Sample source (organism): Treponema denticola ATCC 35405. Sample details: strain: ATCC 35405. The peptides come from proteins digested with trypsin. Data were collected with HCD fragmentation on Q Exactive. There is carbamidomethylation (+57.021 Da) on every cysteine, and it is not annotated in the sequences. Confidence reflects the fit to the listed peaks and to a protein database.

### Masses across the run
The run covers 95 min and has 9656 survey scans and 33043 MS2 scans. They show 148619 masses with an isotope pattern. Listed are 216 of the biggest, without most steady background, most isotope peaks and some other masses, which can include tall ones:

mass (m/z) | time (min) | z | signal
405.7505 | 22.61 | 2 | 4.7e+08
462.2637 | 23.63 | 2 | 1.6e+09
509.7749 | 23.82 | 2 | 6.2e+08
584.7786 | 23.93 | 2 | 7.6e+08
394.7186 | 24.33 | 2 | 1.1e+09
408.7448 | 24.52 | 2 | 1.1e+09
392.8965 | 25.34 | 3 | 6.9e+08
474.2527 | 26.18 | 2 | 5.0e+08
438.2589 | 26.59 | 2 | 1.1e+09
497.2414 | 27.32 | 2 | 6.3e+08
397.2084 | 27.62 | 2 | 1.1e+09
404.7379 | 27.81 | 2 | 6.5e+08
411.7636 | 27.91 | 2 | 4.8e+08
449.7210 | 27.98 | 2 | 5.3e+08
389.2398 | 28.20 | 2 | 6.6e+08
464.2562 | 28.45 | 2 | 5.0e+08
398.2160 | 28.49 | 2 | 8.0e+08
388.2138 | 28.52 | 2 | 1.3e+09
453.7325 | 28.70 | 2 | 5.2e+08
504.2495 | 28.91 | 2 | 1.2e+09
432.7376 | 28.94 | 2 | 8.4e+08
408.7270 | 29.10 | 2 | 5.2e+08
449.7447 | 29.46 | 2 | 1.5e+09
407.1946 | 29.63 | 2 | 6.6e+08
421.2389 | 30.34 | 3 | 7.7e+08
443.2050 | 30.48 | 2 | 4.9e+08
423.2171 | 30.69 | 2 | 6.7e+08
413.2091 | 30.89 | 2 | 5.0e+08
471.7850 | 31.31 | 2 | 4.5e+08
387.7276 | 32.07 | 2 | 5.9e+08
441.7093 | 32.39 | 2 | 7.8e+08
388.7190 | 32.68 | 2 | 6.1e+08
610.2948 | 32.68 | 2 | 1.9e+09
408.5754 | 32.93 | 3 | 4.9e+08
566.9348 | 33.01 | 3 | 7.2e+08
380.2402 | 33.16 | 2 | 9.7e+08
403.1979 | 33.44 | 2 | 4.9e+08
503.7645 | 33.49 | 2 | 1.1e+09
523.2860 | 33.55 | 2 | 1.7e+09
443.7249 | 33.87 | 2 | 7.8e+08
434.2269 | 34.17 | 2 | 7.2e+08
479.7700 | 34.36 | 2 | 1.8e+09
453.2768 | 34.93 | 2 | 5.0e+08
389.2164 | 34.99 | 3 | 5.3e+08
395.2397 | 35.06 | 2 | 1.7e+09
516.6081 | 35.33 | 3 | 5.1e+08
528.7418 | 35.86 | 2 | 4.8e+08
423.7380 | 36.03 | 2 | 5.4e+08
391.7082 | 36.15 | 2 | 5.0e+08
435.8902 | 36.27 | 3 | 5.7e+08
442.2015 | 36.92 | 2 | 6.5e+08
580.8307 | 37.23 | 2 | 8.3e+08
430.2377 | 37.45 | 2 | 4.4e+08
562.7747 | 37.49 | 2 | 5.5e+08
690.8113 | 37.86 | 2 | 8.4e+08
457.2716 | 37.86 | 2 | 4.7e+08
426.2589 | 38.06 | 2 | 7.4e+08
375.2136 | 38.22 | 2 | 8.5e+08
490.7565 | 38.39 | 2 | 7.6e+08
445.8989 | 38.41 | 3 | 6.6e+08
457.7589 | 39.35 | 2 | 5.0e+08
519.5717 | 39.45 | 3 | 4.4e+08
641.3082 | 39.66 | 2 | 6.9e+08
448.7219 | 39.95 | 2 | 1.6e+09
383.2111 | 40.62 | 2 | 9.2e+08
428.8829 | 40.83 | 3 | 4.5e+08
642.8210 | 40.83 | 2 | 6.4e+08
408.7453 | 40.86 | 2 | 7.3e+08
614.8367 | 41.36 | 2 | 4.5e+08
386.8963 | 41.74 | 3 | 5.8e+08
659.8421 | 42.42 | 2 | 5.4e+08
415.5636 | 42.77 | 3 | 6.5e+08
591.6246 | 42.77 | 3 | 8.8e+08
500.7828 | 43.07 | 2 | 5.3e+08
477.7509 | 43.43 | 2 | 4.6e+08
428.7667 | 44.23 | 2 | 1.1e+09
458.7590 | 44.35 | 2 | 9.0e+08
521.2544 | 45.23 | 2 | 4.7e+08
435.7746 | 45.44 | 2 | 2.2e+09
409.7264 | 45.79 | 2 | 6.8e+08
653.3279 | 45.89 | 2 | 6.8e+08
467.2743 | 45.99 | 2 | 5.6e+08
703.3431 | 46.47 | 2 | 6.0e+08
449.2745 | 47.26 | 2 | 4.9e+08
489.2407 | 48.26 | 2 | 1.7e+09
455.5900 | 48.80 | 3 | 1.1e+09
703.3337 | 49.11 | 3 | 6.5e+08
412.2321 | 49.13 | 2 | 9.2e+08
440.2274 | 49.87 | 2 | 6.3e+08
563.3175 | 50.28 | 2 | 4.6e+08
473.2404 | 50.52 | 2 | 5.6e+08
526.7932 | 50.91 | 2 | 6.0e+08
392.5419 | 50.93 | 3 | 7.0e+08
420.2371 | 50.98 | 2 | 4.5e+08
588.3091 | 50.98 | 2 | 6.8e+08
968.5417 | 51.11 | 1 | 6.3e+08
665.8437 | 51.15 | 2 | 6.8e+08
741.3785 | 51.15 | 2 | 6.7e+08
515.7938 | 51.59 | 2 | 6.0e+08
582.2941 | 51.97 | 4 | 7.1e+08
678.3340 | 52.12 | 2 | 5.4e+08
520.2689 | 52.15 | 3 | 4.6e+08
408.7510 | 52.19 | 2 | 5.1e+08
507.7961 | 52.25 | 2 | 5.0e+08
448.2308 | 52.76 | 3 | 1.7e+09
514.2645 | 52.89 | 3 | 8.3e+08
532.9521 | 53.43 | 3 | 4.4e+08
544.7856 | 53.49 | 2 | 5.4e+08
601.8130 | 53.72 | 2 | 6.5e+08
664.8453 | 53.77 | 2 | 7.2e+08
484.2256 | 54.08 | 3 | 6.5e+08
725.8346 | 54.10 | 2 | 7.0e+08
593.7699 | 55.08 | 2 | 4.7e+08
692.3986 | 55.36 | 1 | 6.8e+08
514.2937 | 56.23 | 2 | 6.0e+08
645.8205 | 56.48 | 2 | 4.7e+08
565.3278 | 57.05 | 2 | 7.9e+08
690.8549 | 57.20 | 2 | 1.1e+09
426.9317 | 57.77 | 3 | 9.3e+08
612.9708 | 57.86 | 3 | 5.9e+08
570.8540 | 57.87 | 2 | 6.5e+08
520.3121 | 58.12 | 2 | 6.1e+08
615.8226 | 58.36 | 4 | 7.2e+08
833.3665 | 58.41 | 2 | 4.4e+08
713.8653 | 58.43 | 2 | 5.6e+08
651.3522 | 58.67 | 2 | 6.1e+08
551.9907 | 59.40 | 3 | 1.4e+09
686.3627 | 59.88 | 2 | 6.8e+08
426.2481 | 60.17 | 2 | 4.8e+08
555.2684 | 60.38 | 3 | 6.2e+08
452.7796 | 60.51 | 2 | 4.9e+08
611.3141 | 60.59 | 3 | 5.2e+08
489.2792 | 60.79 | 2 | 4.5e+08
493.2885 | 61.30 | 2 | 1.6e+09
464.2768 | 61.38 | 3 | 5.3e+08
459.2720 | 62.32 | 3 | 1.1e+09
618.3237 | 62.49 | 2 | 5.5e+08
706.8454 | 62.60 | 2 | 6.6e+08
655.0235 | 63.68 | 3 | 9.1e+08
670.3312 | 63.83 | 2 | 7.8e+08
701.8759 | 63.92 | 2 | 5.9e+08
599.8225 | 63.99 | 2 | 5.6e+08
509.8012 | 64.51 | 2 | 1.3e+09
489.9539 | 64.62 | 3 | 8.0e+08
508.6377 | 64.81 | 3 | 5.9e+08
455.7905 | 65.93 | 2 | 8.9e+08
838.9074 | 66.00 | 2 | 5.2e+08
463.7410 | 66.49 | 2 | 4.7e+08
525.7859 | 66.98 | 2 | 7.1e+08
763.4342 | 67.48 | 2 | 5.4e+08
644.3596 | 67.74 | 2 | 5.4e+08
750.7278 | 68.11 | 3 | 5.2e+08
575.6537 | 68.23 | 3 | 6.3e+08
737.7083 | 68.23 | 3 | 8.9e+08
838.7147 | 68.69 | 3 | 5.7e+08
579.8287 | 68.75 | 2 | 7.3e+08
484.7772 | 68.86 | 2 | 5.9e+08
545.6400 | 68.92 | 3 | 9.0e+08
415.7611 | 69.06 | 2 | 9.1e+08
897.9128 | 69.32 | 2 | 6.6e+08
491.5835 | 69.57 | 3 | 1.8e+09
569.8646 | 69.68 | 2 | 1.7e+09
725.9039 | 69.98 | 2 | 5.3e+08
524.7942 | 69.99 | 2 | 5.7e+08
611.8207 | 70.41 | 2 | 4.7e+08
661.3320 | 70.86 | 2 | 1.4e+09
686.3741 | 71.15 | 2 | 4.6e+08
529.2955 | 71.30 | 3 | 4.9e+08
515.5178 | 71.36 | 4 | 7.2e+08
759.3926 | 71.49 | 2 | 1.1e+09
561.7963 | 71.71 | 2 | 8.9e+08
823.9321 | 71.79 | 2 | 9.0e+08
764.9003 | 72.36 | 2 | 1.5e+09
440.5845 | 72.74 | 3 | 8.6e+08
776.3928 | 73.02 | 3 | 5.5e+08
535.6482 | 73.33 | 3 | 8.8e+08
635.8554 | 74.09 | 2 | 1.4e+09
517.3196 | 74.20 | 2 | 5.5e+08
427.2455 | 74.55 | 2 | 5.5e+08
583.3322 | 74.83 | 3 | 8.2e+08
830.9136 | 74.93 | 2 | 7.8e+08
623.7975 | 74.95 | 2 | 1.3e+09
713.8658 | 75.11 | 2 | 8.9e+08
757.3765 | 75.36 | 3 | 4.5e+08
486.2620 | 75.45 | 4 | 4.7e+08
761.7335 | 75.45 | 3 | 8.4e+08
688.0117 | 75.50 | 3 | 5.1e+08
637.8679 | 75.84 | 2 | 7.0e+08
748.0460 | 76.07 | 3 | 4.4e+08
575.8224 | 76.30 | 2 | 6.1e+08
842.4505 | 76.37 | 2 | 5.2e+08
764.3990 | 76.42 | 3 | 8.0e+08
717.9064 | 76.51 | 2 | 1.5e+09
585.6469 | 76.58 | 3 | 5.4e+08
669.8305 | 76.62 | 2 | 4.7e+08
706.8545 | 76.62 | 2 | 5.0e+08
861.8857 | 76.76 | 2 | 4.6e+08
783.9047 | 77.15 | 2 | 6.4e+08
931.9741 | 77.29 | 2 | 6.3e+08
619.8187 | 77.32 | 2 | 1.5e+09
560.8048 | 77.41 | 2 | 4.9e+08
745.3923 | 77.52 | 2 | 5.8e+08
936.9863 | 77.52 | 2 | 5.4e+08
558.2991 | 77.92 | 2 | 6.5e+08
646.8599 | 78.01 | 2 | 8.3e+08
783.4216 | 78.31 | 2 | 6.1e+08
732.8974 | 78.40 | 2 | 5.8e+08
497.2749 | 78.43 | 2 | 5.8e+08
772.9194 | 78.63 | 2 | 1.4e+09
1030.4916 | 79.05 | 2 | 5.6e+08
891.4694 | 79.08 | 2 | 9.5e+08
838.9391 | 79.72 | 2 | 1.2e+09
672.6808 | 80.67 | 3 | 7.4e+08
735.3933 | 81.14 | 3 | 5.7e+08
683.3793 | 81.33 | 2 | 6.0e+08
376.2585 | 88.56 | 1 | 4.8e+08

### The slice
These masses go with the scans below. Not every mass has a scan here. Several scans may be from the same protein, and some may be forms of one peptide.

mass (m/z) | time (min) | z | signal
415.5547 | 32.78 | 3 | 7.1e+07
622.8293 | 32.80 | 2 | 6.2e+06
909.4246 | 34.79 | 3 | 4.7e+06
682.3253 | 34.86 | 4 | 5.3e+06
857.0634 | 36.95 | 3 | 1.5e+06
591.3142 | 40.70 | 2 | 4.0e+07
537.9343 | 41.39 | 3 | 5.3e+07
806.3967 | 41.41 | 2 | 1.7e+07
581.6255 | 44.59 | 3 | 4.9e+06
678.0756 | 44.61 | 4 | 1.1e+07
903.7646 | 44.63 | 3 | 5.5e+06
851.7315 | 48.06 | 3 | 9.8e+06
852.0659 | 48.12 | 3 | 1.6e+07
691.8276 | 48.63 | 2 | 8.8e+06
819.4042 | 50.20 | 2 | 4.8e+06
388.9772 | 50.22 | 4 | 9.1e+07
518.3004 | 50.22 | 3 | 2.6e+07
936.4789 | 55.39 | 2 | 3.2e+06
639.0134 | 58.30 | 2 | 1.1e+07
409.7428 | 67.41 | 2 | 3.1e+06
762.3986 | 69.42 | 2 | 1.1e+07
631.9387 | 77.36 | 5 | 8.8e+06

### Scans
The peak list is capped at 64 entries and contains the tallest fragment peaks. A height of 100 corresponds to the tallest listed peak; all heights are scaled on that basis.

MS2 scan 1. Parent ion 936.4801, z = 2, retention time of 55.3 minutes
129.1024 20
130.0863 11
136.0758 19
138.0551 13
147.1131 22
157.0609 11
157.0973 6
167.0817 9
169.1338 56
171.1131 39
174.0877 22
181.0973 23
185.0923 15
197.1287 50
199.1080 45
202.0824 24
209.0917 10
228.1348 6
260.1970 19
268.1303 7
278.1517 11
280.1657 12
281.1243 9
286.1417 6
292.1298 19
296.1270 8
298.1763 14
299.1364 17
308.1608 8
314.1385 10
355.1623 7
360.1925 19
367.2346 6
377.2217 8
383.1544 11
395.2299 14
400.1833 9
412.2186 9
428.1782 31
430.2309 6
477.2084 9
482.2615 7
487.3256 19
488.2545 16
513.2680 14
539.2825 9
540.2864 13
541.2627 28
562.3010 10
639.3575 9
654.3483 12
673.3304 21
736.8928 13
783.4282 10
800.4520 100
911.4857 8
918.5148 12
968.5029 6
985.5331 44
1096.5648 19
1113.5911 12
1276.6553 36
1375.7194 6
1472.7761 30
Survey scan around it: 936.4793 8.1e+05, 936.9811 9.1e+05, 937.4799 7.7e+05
Assignments:
ion	m/z
y1 +K	147.1131
y2 +L	260.1970
y4 +NI	487.3256
y7 +PSE	800.4520
y9 +GQ	985.5331
y10 +Q	1113.5911
y11 +Y	1276.6553
y12 +V	1375.7194
y13 +P	1472.7761
y13^2+	736.8928
b2 +NS	202.0824
b3 +P	299.1364
b4 +T	400.1833
y1-18	129.1024
y1-17	130.0863
y7-17	783.4282
y8-17	911.4857
y9-17	968.5029
y10-17	1096.5648
b3-18	281.1243
b4-17	383.1544
a2	174.0877
int. SP-28	157.0973
int. SP-18	167.0817
int. PV-28	169.1338
int. PT-28	171.1131
int. PT-18	181.0973
int. SP	185.0923
int. PV	197.1287
int. PT	199.1080
int. NI	228.1348
int. SPT-18	268.1303
int. TPV-18	280.1657
int. SPT	286.1417
int. YQ	292.1298
int. TPV	298.1763
int. PVY	360.1925
int. PTPV	395.2299
int. PSEN	428.1782
int. YQGQ	477.2084
int. PVYQ	488.2545
int. PSENI	541.2627
int. PSENIL	654.3483
int. PVYQGQ	673.3304
imm. Y	136.0758
First choice: NSPTPVYQGQPSENILK 0.99
Protein: Nickel/cobalt efflux system (TDE_0116, Q73RH2)

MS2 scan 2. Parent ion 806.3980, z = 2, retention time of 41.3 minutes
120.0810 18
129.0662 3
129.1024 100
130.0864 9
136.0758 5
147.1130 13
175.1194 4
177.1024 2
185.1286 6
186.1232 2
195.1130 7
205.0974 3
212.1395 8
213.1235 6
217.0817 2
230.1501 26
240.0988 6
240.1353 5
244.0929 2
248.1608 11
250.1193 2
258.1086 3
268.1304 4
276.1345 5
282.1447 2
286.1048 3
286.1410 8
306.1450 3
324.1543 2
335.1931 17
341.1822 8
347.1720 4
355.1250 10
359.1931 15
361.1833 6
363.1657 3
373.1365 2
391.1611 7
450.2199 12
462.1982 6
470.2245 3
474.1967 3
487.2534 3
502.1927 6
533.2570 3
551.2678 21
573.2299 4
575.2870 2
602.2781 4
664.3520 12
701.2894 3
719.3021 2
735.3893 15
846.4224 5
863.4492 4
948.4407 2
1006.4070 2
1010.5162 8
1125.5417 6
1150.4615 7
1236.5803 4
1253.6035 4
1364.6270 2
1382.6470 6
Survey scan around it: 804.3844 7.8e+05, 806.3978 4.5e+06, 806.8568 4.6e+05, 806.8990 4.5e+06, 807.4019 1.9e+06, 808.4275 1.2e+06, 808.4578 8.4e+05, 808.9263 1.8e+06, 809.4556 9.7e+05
Assignments:
ion	m/z
y1 +K	147.1130
y2 +T	248.1608
y3 +S	335.1931
y4 +D	450.2199
y5 +T	551.2678
y6 +L	664.3520
y7 +A	735.3893
y8 +Q	863.4492
y9 +F	1010.5162
y10 +D	1125.5417
y11 +Q	1253.6035
y12 +E	1382.6470
b2 +TK	230.1501
b3 +E	359.1931
b4 +Q	487.2534
b5 +D	602.2781
b8 +FQA	948.4407
b12	1364.6270
y1-18	129.1024
y1-17	130.0864
y5-18	533.2570
y8-17	846.4224
y11-17	1236.5803
b2-18	212.1395
b2-17	213.1235
b3-18	341.1822
b4-17	470.2245
int. AL	185.1286
int. TD	217.0817
int. EQ-18	240.0988
int. QD	244.0929
int. EQ	258.1086
int. FQ	276.1345
int. FQA	347.1720
int. EQD-18	355.1250
int. EQD	373.1365
int. QDF	391.1611
int. DFQA	462.1982
imm. F	120.0810
First choice: TKEQDFQALTDSTK 0.99
Protein: Probable endolytic peptidoglycan transglycosylase RlpA (rlpA, Q73L35)

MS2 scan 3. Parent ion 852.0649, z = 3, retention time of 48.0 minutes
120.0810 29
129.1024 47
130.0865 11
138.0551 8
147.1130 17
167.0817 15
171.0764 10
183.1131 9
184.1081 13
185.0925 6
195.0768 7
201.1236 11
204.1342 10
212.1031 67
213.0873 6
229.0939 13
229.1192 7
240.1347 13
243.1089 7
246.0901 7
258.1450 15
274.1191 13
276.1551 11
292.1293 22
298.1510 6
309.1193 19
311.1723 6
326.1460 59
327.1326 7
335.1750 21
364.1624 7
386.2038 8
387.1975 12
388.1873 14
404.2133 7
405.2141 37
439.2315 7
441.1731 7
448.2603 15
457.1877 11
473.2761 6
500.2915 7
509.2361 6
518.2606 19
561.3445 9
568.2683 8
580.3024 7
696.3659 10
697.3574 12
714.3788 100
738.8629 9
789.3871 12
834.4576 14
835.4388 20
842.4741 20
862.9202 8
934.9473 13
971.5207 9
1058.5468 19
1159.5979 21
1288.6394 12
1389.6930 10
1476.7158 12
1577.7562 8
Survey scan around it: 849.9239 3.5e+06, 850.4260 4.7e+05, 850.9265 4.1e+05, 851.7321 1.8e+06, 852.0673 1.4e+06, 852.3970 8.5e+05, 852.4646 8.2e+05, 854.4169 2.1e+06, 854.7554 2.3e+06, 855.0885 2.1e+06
Assignments:
ion	m/z
y1 +K	147.1130
y2 +E	276.1551
y3 +Q	404.2133
y4 +N	518.2606
y6 +PV	714.3788
y7 +K	842.4741
y8 +E	971.5207
y9 +S	1058.5468
y10 +T	1159.5979
y10^2+	580.3024
y11 +E	1288.6394
y12 +T	1389.6930
y13 +S	1476.7158
y13^2+	738.8629
y14 +T	1577.7562
y14^2+	789.3871
y15^2+ +F	862.9202
y17^2+ +GS	934.9473
b2 +ID	229.1192
y1-18	129.1024
y1-17	130.0865
y2-18	258.1450
y3-18	386.2038
y6-18	696.3659
y6-17	697.3574
a2	201.1236
int. PN-28	184.1081
int. DP-28	185.0925
int. PN	212.1031
int. DP	213.0873
int. NN	229.0939
int. NQ	243.1089
int. NM	246.0901
int. GSF-18	274.1191
int. GSF	292.1293
int. PVN	311.1723
int. PNN	326.1460
int. DPN	327.1326
int. PVNQ	439.2315
int. DPNN	441.1731
int. PNNM	457.1877
imm. F	120.0810
First choice: IDPNNMGSFTSTETSEKPVNQEK picked at isotope +1 0.95
Protein: Probable endolytic peptidoglycan transglycosylase RlpA (rlpA, Q73L35)

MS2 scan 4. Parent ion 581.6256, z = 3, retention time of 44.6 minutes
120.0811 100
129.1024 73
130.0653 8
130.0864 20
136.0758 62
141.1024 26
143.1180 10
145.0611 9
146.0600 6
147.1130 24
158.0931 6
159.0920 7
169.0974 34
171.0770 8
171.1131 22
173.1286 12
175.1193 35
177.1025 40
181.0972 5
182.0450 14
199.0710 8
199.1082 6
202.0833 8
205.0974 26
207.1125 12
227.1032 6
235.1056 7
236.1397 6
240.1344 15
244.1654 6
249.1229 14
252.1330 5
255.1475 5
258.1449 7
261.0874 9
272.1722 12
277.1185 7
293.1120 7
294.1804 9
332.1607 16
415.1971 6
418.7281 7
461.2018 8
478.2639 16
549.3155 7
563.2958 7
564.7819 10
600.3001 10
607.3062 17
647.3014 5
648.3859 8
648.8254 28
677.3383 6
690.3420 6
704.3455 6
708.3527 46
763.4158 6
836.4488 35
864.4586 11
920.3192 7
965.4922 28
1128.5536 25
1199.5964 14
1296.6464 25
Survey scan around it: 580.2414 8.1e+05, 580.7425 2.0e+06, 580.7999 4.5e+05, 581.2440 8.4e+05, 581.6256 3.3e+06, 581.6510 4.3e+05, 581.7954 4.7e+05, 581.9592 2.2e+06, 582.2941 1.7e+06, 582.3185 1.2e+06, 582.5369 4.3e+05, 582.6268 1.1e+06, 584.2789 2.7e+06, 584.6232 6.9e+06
Assignments:
ion	m/z
y1 +R	175.1193
y4 +TTT	478.2639
y5 +E	607.3062
y6 +T	708.3527
y7 +K	836.4488
y7^2+	418.7281
y8 +E	965.4922
y9 +Y	1128.5536
y9^2+	564.7819
y10 +A	1199.5964
y10^2+	600.3001
y11 +P	1296.6464
y11^2+	648.8254
b2 +IG	171.1131
y1-17	158.0931
y6-18	690.3420
y12-18^2+	704.3455
a2	143.1180
int. PA-28	141.1024
int. PA	169.0974
int. GF-28	177.1025
int. EP-28	199.1082
int. GF	205.0974
int. EP	227.1032
int. EK-18	240.1344
int. FE-28	249.1229
int. EK	258.1449
int. FE	277.1185
int. YE	293.1120
int. PAY	332.1607
int. EPAY	461.2018
imm. F	120.0811
imm. Y	136.0758
First choice: IGFEPAYEKTETTTR 0.99
Protein: Probable endolytic peptidoglycan transglycosylase RlpA (rlpA, Q73L35)

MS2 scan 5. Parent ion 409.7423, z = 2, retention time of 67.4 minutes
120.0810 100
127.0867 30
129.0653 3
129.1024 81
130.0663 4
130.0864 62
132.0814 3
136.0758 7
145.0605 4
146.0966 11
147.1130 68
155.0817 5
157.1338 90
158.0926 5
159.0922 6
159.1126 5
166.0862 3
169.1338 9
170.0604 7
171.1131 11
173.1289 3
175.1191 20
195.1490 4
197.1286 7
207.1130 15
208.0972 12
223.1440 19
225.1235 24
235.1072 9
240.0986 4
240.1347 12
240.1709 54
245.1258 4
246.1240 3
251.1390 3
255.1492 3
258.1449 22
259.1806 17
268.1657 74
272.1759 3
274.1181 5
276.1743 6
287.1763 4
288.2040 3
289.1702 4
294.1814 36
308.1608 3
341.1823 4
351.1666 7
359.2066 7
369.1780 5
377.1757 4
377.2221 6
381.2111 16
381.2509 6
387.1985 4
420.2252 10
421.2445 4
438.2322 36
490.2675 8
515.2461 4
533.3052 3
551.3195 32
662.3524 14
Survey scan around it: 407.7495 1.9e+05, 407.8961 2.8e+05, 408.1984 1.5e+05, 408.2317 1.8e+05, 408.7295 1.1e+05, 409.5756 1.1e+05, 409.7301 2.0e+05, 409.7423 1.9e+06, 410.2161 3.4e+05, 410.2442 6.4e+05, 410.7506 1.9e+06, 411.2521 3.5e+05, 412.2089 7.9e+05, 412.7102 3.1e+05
Assignments:
ion	m/z
y1 +K	147.1130
y2 +F	294.1814
y3 +S	381.2111
y4 +G	438.2322
y5 +L	551.3195
b2 +(+26)-IQ	268.1657
b3 +L	381.2509
y1-18	129.1024
y1-17	130.0864
y4-18	420.2252
y5-18	533.3052
y6-17	662.3524
b2-17	251.1390
b4-17	421.2445
a2	240.1709
int. GS	145.0605
int. LG	171.1131
int. SF-28	207.1130
int. SF	235.1072
int. LGS-18	240.1347
int. LGS	258.1449
imm. F	120.0810
First choice: (+26)-IQLGSFK 0.90
Protein: Probable endolytic peptidoglycan transglycosylase RlpA (rlpA, Q73L35)

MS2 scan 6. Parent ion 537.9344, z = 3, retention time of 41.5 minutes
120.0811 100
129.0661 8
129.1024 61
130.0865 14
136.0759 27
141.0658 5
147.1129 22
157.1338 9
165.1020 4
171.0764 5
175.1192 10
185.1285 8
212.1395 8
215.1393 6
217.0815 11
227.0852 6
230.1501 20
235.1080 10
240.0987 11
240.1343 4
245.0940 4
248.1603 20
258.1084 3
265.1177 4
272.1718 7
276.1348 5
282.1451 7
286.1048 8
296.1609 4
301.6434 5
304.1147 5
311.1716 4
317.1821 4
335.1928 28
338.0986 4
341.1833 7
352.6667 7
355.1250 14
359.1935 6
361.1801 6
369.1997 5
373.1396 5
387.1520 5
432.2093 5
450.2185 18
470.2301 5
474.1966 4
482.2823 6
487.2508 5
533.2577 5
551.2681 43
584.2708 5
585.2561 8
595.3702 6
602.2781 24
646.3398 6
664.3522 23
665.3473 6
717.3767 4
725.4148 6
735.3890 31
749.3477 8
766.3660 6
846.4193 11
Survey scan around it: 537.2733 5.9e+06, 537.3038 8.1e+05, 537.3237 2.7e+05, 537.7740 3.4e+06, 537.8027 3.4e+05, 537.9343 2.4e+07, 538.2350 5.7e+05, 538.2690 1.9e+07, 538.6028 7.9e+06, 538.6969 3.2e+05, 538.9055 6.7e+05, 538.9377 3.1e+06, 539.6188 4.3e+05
Same neutral mass as scan 2, at another charge and at about the same time. Shared peaks include that scan's b5, y1, y2, y3, y4, y5, y6 and y7.
Assignments:
ion	m/z
y1 +K	147.1129
y2 +T	248.1603
y3 +S	335.1928
y4 +D	450.2185
y5 +T	551.2681
y5^2+	276.1348
y6 +L	664.3522
y7 +A	735.3890
b2 +TK	230.1501
b3 +E	359.1935
b4 +Q	487.2508
b5 +D	602.2781
b5^2+	301.6434
b6 +F	749.3477
y1-18	129.1024
y1-17	130.0865
y3-18	317.1821
y4-18	432.2093
y5-18	533.2577
y6-18	646.3398
y7-18	717.3767
y8-17	846.4193
b2-18	212.1395
b3-18	341.1833
b4-17	470.2301
b5-18	584.2708
b5-17	585.2561
int. AL-28	157.1338
int. AL	185.1285
int. LT	215.1393
int. TD	217.0815
int. EQ-18	240.0987
int. EQ	258.1084
int. TDS-18	286.1048
int. TDS	304.1147
imm. F	120.0811
First choice: TKEQDFQALTDSTK 0.99
Protein: Probable endolytic peptidoglycan transglycosylase RlpA (rlpA, Q73L35)

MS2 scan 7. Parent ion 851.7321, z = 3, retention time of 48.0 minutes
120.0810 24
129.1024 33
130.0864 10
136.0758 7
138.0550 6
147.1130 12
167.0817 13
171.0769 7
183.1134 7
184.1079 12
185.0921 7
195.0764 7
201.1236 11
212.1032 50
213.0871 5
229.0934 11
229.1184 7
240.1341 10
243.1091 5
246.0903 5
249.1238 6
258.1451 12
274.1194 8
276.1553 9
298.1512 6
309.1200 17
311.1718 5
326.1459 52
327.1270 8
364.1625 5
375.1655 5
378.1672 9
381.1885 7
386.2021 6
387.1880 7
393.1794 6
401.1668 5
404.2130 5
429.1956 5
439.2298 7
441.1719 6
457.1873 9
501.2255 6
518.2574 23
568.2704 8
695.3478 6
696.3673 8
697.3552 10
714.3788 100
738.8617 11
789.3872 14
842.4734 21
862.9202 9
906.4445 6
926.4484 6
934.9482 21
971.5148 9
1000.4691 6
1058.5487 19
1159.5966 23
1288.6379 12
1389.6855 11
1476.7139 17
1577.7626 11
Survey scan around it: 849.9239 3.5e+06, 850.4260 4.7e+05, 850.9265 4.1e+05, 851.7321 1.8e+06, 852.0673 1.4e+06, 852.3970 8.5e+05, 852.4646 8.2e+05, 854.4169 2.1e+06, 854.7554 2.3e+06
Assignments:
ion	m/z
y1 +K	147.1130
y2 +E	276.1553
y3 +Q	404.2130
y4 +N	518.2574
y6 +PV	714.3788
y7 +K	842.4734
y8 +E	971.5148
y9 +S	1058.5487
y10 +T	1159.5966
y11 +E	1288.6379
y12 +T	1389.6855
y12^2+	695.3478
y13 +S	1476.7139
y13^2+	738.8617
y14 +T	1577.7626
y14^2+	789.3872
y15^2+ +F	862.9202
y16^2+ +S	906.4445
y17^2+ +G	934.9482
y18^2+ +M	1000.4691
b2 +ID	229.1184
y1-18	129.1024
y1-17	130.0864
y2-18	258.1451
y3-18	386.2021
y3-17	387.1880
y4-17	501.2255
y6-18	696.3673
y6-17	697.3552
a2	201.1236
int. PN-28	184.1079
int. DP-28	185.0921
int. PN	212.1032
int. DP	213.0871
int. NN	229.0934
int. NQ	243.1091
int. NM	246.0903
int. FT	249.1238
int. PVN	311.1718
int. PNN	326.1459
int. GSFT	393.1794
int. PVNQ	439.2298
int. DPNN	441.1719
int. PNNM	457.1873
int. PVNQE	568.2704
imm. F	120.0810
First choice: IDPNNMGSFTSTETSEKPVNQEK 0.99
Protein: Probable endolytic peptidoglycan transglycosylase RlpA (rlpA, Q73L35)

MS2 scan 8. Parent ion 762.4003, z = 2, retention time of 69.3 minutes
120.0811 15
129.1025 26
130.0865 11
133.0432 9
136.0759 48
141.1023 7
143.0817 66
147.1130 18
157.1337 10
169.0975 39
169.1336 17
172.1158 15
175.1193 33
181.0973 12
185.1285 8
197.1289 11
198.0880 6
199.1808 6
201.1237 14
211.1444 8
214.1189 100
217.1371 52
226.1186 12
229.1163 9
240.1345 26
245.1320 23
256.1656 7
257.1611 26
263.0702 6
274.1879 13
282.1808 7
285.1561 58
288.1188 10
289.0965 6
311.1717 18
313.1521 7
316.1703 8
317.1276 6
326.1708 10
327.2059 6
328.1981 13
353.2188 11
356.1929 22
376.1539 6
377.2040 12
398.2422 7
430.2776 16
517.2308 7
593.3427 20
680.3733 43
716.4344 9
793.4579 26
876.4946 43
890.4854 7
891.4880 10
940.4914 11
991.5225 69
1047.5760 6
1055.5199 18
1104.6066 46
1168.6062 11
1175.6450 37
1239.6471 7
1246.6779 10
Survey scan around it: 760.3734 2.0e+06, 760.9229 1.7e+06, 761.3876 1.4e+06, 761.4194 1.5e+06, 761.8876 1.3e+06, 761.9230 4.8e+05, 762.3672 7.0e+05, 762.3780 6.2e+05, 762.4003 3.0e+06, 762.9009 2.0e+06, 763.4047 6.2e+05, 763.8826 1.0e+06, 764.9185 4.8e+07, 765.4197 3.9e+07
Assignments:
ion	m/z
y1 +R	175.1193
y2 +V	274.1879
y4 +GV	430.2776
y5 +Y	593.3427
y6 +S	680.3733
y7 +L	793.4579
y8 +M(ox)	940.4914
y9 +D	1055.5199
y10 +L	1168.6062
y11 +A	1239.6471
b2 +AA	143.0817
b3 +A	214.1189
b4 +A	285.1561
b5 +A	356.1929
y2-17	257.1611
y8-64	876.4946
y9-64	991.5225
y10-64	1104.6066
y11-64	1175.6450
y12-64	1246.6779
a5	328.1981
int. AL-28	157.1337
int. AL	185.1285
int. LS	201.1237
int. LD	229.1163
int. AAL	256.1656
int. DM(ox)	263.0702
int. AAAL	327.2059
int. LDM(ox)	376.1539
imm. Y	136.0759
First choice: AAAAALDM(ox)LSYGVVR 0.99
Protein: Probable endolytic peptidoglycan transglycosylase RlpA (rlpA, Q73L35)

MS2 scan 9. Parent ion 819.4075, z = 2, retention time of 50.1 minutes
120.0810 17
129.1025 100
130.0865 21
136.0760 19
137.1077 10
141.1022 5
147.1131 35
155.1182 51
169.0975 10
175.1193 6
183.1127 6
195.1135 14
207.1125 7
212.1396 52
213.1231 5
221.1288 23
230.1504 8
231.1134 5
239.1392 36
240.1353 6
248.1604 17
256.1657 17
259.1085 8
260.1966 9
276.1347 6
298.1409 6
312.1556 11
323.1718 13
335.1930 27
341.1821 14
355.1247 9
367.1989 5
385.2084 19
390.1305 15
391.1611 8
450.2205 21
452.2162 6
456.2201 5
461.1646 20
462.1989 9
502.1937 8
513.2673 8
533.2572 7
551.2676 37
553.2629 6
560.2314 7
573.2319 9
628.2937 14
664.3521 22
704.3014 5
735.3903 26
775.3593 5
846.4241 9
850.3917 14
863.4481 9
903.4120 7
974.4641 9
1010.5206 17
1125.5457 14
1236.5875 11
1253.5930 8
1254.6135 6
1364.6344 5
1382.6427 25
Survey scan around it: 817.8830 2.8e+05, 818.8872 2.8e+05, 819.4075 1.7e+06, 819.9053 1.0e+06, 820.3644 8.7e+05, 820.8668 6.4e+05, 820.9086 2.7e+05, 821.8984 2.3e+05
Against scan 2, the neutral mass is about 26.02 Da heavier. The peaks in common include scan 2's y5, y6, y7, y8, y9, y10, y11 and y12. Moved by the same mass: scan 2's b2 to 256.1657, b3 to 385.2084, b4 to 513.2673, b5 to 628.2937, b8 to 974.4641.
Assignments:
ion	m/z
y1 +K	147.1131
y2 +T	248.1604
y3 +S	335.1930
y4 +D	450.2205
y5 +T	551.2676
y6 +L	664.3521
y7 +A	735.3903
y8 +Q	863.4481
y9 +F	1010.5206
y10 +D	1125.5457
y11 +Q	1253.5930
y12 +E	1382.6427
b2 +(+26)-TK	256.1657
b3 +E	385.2084
b4 +Q	513.2673
b5 +D	628.2937
b6 +F	775.3593
b7^2+ +Q	452.2162
b8 +A	974.4641
y1-18	129.1025
y1-17	130.0865
y2-18	230.1504
y5-18	533.2572
y8-17	846.4241
y12-18	1364.6344
b2-17	239.1392
b3-18	367.1989
int. FQ	276.1347
int. QDF	391.1611
int. DFQA	462.1989
imm. F	120.0810
First choice: (+26)-TKEQDFQALTDSTK 0.80
Protein: Probable endolytic peptidoglycan transglycosylase RlpA (rlpA, Q73L35), if the peptide is right

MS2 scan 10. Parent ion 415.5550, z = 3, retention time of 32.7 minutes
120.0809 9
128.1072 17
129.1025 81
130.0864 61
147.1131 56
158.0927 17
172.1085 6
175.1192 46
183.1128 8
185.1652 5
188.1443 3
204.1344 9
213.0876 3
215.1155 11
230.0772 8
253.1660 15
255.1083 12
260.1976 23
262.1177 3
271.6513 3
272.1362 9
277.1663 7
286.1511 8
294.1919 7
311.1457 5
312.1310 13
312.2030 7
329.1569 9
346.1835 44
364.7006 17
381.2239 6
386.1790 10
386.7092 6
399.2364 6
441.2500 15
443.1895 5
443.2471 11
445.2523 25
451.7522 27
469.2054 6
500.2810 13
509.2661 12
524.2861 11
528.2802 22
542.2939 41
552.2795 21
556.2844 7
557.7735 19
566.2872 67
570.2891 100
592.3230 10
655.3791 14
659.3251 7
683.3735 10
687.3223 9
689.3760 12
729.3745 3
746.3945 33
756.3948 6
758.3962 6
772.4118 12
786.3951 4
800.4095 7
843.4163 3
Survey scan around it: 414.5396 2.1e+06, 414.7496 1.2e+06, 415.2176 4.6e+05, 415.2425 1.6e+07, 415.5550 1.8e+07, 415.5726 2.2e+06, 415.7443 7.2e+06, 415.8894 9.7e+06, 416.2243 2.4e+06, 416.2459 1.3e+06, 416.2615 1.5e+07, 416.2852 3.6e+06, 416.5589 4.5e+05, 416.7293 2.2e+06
Assignments:
ion	m/z
y1 +R	175.1192
y3 +GN	346.1835
y4 +V	445.2523
y5 +F	592.3230
y6 +P	689.3760
y7 +G	746.3945
y8^2+ +R	451.7522
y9^2+ +D	509.2661
y10^2+ +N	566.2872
b5	556.2844
b7 +PF	800.4095
y1-17	158.0927
y2-17	272.1362
y3-17	329.1569
y7-17	729.3745
y10-17^2+	557.7735
a7	772.4118
int. NDR	386.1790
imm. F	120.0809
First choice: INDRGPFVGNR 0.99
Protein: Probable endolytic peptidoglycan transglycosylase RlpA (rlpA, Q73L35)

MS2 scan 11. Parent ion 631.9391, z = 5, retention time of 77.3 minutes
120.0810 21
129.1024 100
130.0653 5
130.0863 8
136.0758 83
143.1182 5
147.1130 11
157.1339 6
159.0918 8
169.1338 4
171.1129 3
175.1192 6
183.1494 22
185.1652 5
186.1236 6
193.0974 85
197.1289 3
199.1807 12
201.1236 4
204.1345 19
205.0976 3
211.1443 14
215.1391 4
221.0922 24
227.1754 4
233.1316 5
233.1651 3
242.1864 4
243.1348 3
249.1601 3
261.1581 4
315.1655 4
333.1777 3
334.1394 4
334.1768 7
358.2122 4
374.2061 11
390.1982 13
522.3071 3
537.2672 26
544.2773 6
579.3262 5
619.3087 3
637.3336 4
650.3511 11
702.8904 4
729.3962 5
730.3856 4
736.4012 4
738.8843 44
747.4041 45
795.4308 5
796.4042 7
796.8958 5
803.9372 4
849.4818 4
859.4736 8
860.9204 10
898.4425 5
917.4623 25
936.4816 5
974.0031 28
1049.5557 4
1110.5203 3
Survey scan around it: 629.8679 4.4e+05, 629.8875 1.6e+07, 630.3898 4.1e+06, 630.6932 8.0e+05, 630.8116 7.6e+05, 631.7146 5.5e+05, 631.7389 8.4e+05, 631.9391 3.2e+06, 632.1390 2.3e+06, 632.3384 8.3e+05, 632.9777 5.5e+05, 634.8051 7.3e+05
Assignments:
ion	m/z
y1 +K	147.1130
y2 +G	204.1345
y3 +E	333.1777
y4 +G	390.1982
y5 +F	537.2672
y6 +L	650.3511
y7 +P	747.4041
y7^2+	374.2061
y18^2+	1049.5557
b2 +GY	221.0922
b3 +L	334.1768
y1-18	129.1024
y1-17	130.0863
y2-18	186.1236
y3-18	315.1655
y7-18	729.3962
a2	193.0974
int. PI-28	183.1494
int. LL-28	199.1807
int. FG	205.0976
int. PI	211.1443
int. LE-28	215.1391
int. LL	227.1754
int. LF-28	233.1651
int. LK	242.1864
int. LE	243.1348
int. LF	261.1581
int. FGE	334.1394
int. PLF	358.2122
int. PLFGE	544.2773
int. PIRPD	579.3262
imm. F	120.0810
imm. Y	136.0758
imm. W	159.0918
First choice: GYLLEDPIRPDRPLETWDLKPLFGEGK picked at isotope +1 0.90
Protein: Chaperonin, 33 kDa family (TDE_2554, Q73K11)

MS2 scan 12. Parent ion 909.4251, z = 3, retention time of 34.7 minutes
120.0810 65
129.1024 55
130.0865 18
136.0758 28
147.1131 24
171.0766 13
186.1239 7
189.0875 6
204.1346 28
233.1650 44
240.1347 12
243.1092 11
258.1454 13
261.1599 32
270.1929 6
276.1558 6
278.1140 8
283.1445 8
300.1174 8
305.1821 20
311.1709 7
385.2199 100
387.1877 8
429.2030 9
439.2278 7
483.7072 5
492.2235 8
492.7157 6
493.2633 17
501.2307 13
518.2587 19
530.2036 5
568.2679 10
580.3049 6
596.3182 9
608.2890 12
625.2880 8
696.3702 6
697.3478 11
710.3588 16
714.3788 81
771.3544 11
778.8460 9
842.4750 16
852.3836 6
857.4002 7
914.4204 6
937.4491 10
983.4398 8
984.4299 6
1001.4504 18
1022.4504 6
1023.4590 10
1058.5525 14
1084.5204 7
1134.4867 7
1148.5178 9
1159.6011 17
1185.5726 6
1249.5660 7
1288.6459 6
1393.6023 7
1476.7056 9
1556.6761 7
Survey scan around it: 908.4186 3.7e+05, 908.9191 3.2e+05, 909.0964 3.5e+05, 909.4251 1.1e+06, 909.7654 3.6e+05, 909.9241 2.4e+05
Assignments:
ion	m/z
y1 +K	147.1131
y2 +E	276.1558
y4 +NQ	518.2587
y6 +PV	714.3788
y7 +K	842.4750
y9 +SE	1058.5525
y10 +T	1159.6011
y10^2+	580.3049
y11 +E	1288.6459
y13 +ST	1476.7056
b2 +RI	270.1929
b3 +D	385.2199
b5 +PN	596.3182
b6 +N	710.3588
b7 +M(ox)	857.4002
b7^2+	429.2030
b8 +G	914.4204
b9 +S	1001.4504
b9^2+	501.2307
b10 +F	1148.5178
b11 +T	1249.5660
b11^2+	625.2880
y1-18	129.1024
y1-17	130.0865
y2-18	258.1454
y3-17	387.1877
y6-18	696.3702
y6-17	697.3478
b9-64	937.4491
b9-18	983.4398
b9-17	984.4299
b9-18^2+	492.2235
b9-17^2+	492.7157
b10-64	1084.5204
b11-64	1185.5726
int. TS-18	171.0766
int. TS	189.0875
int. NQ	243.1092
int. PVN	311.1709
int. PNNM(ox)G	530.2036
imm. F	120.0810
First choice: RIDPNNM(ox)GSFTSTETSEKPVNQEK picked at isotope +1 0.90
Protein: Probable endolytic peptidoglycan transglycosylase RlpA (rlpA, Q73L35)

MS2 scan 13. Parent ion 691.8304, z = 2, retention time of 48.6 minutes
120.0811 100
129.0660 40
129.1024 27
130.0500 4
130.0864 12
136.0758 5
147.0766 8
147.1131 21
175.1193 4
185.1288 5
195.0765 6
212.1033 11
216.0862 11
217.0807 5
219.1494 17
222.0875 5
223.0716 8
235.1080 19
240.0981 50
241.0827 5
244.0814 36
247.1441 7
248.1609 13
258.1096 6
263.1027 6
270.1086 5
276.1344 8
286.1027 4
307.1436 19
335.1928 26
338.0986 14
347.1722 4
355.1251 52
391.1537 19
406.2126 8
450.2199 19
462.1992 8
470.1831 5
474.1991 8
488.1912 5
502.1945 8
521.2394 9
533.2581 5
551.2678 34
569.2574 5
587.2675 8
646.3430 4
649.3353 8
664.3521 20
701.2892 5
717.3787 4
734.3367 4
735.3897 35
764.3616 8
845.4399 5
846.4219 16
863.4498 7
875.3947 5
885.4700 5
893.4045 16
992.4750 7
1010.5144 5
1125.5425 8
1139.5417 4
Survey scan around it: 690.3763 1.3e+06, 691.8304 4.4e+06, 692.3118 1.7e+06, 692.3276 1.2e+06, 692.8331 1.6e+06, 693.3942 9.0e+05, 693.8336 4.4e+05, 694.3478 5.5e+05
Relative to scan 6, this peptide measures about 229.14 Da lighter. Shared peaks include scan 6's y1, y2, y3, y4, y5, y6 and y7. Moved by the same mass: that scan's b4 to 258.1096 (b2 here).
Assignments:
ion	m/z
y1 +K	147.1131
y2 +T	248.1609
y3 +S	335.1928
y4 +D	450.2199
y5 +T	551.2678
y6 +L	664.3521
y7 +A	735.3897
y8 +Q	863.4498
y9 +F	1010.5144
y10 +D	1125.5425
b2 +EQ	258.1096
y1-18	129.1024
y1-17	130.0864
y5-18	533.2581
y6-18	646.3430
y7-18	717.3787
y8-18	845.4399
y8-17	846.4219
b2-18	240.0981
b2-17	241.0827
b3-18	355.1251
b4-18	502.1945
b6-18	701.2892
int. AL	185.1288
int. TD	217.0807
int. DF-28	235.1080
int. DF	263.1027
int. FQ	276.1344
int. FQA	347.1722
int. DFQA	462.1992
imm. F	120.0811
First choice: EQDFQALTDSTK 0.90
Protein: Probable endolytic peptidoglycan transglycosylase RlpA (rlpA, Q73L35)

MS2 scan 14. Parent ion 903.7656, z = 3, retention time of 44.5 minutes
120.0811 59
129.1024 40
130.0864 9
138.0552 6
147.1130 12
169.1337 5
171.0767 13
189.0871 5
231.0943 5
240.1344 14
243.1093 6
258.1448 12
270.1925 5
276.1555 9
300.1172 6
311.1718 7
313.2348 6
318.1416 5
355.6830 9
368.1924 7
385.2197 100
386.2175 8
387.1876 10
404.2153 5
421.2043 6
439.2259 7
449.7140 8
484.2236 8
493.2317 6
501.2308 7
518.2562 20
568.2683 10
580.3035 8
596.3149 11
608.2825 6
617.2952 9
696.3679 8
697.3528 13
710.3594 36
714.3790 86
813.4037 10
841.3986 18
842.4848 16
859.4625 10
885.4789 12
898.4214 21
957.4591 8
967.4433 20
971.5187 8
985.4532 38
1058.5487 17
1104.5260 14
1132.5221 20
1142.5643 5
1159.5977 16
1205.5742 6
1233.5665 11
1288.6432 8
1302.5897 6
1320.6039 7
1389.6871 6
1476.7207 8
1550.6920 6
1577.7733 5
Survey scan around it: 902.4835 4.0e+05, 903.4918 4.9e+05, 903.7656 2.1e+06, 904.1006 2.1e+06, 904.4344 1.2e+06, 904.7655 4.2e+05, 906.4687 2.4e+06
Compared with scan 7, this peptide measures about 156.10 Da heavier. The peaks in common include that scan's y6, y8, y9, y10, y11, y12, y13 and y14. Shifted by that mass: that scan's b2 to 385.2197 (b3 here).
Assignments:
ion	m/z
y1 +K	147.1130
y2 +E	276.1555
y3 +Q	404.2153
y4 +N	518.2562
y6 +PV	714.3790
y8 +EK	971.5187
y9 +S	1058.5487
y10 +T	1159.5977
y10^2+	580.3035
y11 +E	1288.6432
y12 +T	1389.6871
y13 +S	1476.7207
y14 +T	1577.7733
b2 +RI	270.1925
b3 +D	385.2197
b5 +PN	596.3149
b6 +N	710.3594
b6^2+	355.6830
b7 +M	841.3986
b7^2+	421.2043
b8 +G	898.4214
b8^2+	449.7140
b9 +S	985.4532
b9^2+	493.2317
b10 +F	1132.5221
b11 +T	1233.5665
b12 +S	1320.6039
b14 +TE	1550.6920
y1-18	129.1024
y1-17	130.0864
y2-18	258.1448
y3-17	387.1876
y4-17	501.2308
y6-18	696.3679
y6-17	697.3528
y10-17	1142.5643
b3-17	368.1924
b9-18	967.4433
b9-18^2+	484.2236
b11-18^2+	608.2825
b12-18	1302.5897
a7	813.4037
a9	957.4591
a10	1104.5260
a11	1205.5742
int. TS-18	171.0767
int. TS	189.0871
int. NQ	243.1093
int. PVN	311.1718
imm. F	120.0811
First choice: RIDPNNMGSFTSTETSEKPVNQEK 0.99
Protein: Probable endolytic peptidoglycan transglycosylase RlpA (rlpA, Q73L35)

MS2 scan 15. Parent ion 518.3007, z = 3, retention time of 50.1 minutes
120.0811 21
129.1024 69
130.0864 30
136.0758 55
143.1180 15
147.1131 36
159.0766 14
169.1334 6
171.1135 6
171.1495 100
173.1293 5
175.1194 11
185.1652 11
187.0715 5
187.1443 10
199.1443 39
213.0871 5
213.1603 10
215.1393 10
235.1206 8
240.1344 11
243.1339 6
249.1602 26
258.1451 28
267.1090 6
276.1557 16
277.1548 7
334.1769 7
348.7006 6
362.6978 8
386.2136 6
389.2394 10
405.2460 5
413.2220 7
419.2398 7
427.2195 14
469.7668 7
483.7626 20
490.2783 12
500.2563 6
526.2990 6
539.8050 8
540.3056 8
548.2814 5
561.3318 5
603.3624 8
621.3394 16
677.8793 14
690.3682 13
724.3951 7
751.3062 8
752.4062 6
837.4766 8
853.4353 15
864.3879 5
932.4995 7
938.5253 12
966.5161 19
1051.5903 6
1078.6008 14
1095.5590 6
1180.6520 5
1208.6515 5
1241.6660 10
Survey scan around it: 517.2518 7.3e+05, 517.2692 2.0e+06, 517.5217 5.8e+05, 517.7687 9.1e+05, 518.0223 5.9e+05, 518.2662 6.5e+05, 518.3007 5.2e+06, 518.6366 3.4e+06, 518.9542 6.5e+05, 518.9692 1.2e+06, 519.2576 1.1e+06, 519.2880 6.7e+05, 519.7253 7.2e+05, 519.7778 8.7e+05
Assignments:
ion	m/z
y1 +K	147.1131
y2 +E	276.1557
y3 +L	389.2394
y9	1078.6008
y9^2+	539.8050
y10 +Y	1241.6660
y10^2+	621.3394
y11^2+ +L	677.8793
b2 +VV	199.1443
y1-18	129.1024
y1-17	130.0864
y2-18	258.1451
a2	171.1495
int. GI-28	143.1180
int. GI	171.1135
int. VL-28	185.1652
int. VL	213.1603
int. EL-28	215.1393
int. PH	235.1206
int. EL	243.1339
int. LY-28	249.1602
int. HE	267.1090
int. LY	277.1548
int. LYG	334.1769
int. YGIR	490.2783
imm. Y	136.0758
y9^2+ iso1	540.3056
First choice: VVLYGIRPHELEK 0.99
Protein: Probable endolytic peptidoglycan transglycosylase RlpA (rlpA, Q73L35)

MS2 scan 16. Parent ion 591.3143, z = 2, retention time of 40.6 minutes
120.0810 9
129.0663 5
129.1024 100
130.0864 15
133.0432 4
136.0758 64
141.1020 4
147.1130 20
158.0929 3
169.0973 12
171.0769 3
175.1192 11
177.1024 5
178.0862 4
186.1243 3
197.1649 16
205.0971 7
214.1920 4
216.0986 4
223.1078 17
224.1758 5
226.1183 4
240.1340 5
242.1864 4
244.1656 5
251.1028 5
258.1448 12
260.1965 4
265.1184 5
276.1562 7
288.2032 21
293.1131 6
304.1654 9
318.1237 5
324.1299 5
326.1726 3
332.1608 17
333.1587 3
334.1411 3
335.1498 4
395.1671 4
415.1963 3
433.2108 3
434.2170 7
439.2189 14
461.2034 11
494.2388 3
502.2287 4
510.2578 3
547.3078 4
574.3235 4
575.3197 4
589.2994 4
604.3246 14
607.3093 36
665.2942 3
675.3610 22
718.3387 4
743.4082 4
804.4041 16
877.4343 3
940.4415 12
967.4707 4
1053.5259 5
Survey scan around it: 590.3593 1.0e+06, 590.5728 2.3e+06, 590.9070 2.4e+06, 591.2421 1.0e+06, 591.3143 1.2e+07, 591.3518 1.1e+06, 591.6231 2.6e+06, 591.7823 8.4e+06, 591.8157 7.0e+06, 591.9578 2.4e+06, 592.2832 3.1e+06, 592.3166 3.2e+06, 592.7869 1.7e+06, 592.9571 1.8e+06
Assignments:
ion	m/z
y1 +K	147.1130
y2 +E	276.1562
y3 +Y	439.2189
y4 +A	510.2578
y5 +P	607.3093
y8 +GFE	940.4415
y9 +I	1053.5259
b2 +KI	242.1864
b5 +GFE	575.3197
b7 +PA	743.4082
y1-18	129.1024
y1-17	130.0864
y2-18	258.1448
y5-18	589.2994
y6-18	718.3387
y7-18^2+	433.2108
b2-18	224.1758
a2	214.1920
int. PAY	332.1608
int. GFE	334.1411
int. EPAY	461.2034
imm. F	120.0810
imm. Y	136.0758
First choice: KIGFEPAYEK 0.99
Protein: Probable endolytic peptidoglycan transglycosylase RlpA (rlpA, Q73L35)
Probably mixed in: GASYEAGIVCR/2 at m/z 591.78, with b2 129.0663, y1 175.1192, b3 216.0986, y2 335.1498, y3 434.2170, y5 604.3246, y6 675.3610, y7 804.4041, y8 967.4707

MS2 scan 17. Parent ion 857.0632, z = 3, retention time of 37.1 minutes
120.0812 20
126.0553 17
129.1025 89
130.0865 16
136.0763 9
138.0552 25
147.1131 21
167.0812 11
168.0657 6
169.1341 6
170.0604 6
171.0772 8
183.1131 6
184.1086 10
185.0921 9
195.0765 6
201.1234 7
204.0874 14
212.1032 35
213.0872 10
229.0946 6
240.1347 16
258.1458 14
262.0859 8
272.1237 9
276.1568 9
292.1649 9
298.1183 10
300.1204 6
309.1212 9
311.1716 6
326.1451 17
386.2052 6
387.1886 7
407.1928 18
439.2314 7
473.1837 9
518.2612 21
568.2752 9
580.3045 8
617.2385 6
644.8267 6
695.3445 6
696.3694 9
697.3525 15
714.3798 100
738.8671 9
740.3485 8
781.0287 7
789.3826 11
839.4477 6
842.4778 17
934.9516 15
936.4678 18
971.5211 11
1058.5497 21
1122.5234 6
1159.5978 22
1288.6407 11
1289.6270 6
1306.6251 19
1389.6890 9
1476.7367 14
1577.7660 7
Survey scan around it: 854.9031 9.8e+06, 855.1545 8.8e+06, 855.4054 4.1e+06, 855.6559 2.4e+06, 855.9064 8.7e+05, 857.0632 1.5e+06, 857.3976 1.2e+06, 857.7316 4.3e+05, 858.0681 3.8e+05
Relative to scan 7, this peptide measures about 15.99 Da heavier. Shared peaks include scan 7's y11, y12, y12^2+, y13, y13^2+, y14, y14^2+ and y17^2+.
Assignments:
ion	m/z
y1 +K	147.1131
y2 +E	276.1568
y4 +NQ	518.2612
y6 +PV	714.3798
y7 +K	842.4778
y8 +E	971.5211
y9 +S	1058.5497
y10 +T	1159.5978
y10^2+	580.3045
y11 +E	1288.6407
y11^2+	644.8267
y12 +T	1389.6890
y12^2+	695.3445
y13 +S	1476.7367
y13^2+	738.8671
y14 +T	1577.7660
y14^2+	789.3826
y17^2+ +GSF	934.9516
y20^2+ +NNM(ox)	1122.5234
y21^3+ +P	781.0287
y1-18	129.1025
y1-17	130.0865
y2-18	258.1458
y3-18	386.2052
y3-17	387.1886
y6-18	696.3694
y6-17	697.3525
a2	201.1234
int. PN-28	184.1086
int. DP-28	185.0921
int. PN	212.1032
int. DP	213.0872
int. NN	229.0946
int. NM(ox)	262.0859
int. PVN	311.1716
int. PNN	326.1451
int. PVNQ	439.2314
int. PNNM(ox)	473.1837
int. PVNQE	568.2752
int. PNNM(ox)GS	617.2385
imm. F	120.0812
First choice: IDPNNM(ox)GSFTSTETSEKPVNQEK 0.99
Protein: Probable endolytic peptidoglycan transglycosylase RlpA (rlpA, Q73L35)

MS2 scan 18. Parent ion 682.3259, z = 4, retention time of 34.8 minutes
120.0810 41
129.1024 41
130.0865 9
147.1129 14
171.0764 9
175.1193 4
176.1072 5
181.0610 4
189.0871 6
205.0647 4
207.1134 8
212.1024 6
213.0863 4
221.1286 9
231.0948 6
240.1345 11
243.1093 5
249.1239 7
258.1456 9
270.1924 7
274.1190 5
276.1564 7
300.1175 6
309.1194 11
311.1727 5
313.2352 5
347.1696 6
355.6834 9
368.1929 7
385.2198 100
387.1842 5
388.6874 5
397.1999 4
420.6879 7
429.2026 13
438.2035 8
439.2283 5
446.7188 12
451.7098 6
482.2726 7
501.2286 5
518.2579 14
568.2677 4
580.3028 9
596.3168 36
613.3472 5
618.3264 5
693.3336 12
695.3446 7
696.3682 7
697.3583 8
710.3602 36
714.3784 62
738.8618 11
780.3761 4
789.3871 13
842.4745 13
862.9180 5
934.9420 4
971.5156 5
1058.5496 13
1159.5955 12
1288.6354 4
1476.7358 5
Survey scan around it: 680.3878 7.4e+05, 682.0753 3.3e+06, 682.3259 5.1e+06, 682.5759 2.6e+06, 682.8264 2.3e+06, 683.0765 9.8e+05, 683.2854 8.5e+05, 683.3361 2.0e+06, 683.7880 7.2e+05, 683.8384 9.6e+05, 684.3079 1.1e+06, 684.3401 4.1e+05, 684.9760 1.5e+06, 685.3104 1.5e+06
Assignments:
ion	m/z
y1 +K	147.1129
y2 +E	276.1564
y4 +NQ	518.2579
y6 +PV	714.3784
y7 +K	842.4745
y8 +E	971.5156
y9 +S	1058.5496
y10 +T	1159.5955
y10^2+	580.3028
y11 +E	1288.6354
y12^2+ +T	695.3446
y13^2+ +S	738.8618
y14^2+ +T	789.3871
y15^2+ +F	862.9180
y17^2+ +GS	934.9420
b2 +RI	270.1924
b3 +D	385.2198
b4 +P	482.2726
b5 +N	596.3168
b6 +N	710.3602
b6^2+	355.6834
b7^2+ +M(ox)	429.2026
b9^2+ +GS	501.2286
y1-18	129.1024
y1-17	130.0865
y2-18	258.1456
y3-17	387.1842
y6-18	696.3682
y6-17	697.3583
y14-18^2+	780.3761
b3-17	368.1929
b6-17	693.3336
b6-17^2+	347.1696
b7-17^2+	420.6879
int. TS-18	171.0764
int. TS	189.0871
int. M(ox)G	205.0647
int. PN	212.1024
int. DP	213.0863
int. FT-28	221.1286
int. NQ	243.1093
int. FT	249.1239
int. PVN	311.1727
int. PVNQ	439.2283
imm. F	120.0810
First choice: RIDPNNM(ox)GSFTSTETSEKPVNQEK picked at isotope +1 0.99
Protein: Probable endolytic peptidoglycan transglycosylase RlpA (rlpA, Q73L35)

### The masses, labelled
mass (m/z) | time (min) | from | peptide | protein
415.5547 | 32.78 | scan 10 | INDRGPFVGNR | rlpA
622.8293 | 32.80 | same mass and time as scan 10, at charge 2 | INDRGPFVGNR | rlpA
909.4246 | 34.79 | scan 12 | RIDPNNM(ox)GSFTSTETSEKPVNQEK picked at isotope +1 | rlpA
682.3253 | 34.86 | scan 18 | RIDPNNM(ox)GSFTSTETSEKPVNQEK picked at isotope +1 | rlpA
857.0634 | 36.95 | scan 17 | IDPNNM(ox)GSFTSTETSEKPVNQEK | rlpA
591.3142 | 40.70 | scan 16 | KIGFEPAYEK | rlpA
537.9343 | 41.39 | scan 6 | TKEQDFQALTDSTK | rlpA
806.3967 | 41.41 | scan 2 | TKEQDFQALTDSTK | rlpA
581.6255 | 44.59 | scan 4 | IGFEPAYEKTETTTR | rlpA
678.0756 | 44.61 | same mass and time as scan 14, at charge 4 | RIDPNNMGSFTSTETSEKPVNQEK | rlpA
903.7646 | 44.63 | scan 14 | RIDPNNMGSFTSTETSEKPVNQEK | rlpA
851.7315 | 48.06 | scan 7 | IDPNNMGSFTSTETSEKPVNQEK | rlpA
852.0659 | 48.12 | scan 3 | IDPNNMGSFTSTETSEKPVNQEK picked at isotope +1 | rlpA
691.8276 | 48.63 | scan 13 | EQDFQALTDSTK | rlpA
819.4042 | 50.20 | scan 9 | (+26)-TKEQDFQALTDSTK (uncertain) | rlpA, if the peptide is right
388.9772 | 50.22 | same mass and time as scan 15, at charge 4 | VVLYGIRPHELEK | rlpA
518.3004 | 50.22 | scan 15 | VVLYGIRPHELEK | rlpA
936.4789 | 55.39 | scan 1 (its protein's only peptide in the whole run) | NSPTPVYQGQPSENILK | Nickel/cobalt efflux system (Q73RH2) (rests on one peptide)
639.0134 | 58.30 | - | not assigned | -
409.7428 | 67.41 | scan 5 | (+26)-IQLGSFK | rlpA
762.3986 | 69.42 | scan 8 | AAAAALDM(ox)LSYGVVR | rlpA
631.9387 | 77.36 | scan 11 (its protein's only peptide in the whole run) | GYLLEDPIRPDRPLETWDLKPLFGEGK picked at isotope +1 | Chaperonin, 33 kDa family (Q73K11) (rests on one peptide)

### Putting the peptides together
- Scans 2, 3, 4, 5, 6, 7, 8, 10, 12, 13, 14, 15, 16, 17 and 18: 10 peptides of Probable endolytic peptidoglycan transglycosylase RlpA (rlpA, Q73L35). These scans cover residues 82-92, 99-113, 118-141, 159-172, 193-199 and 213-241 of its 261 residues. Scan 9 may belong here too.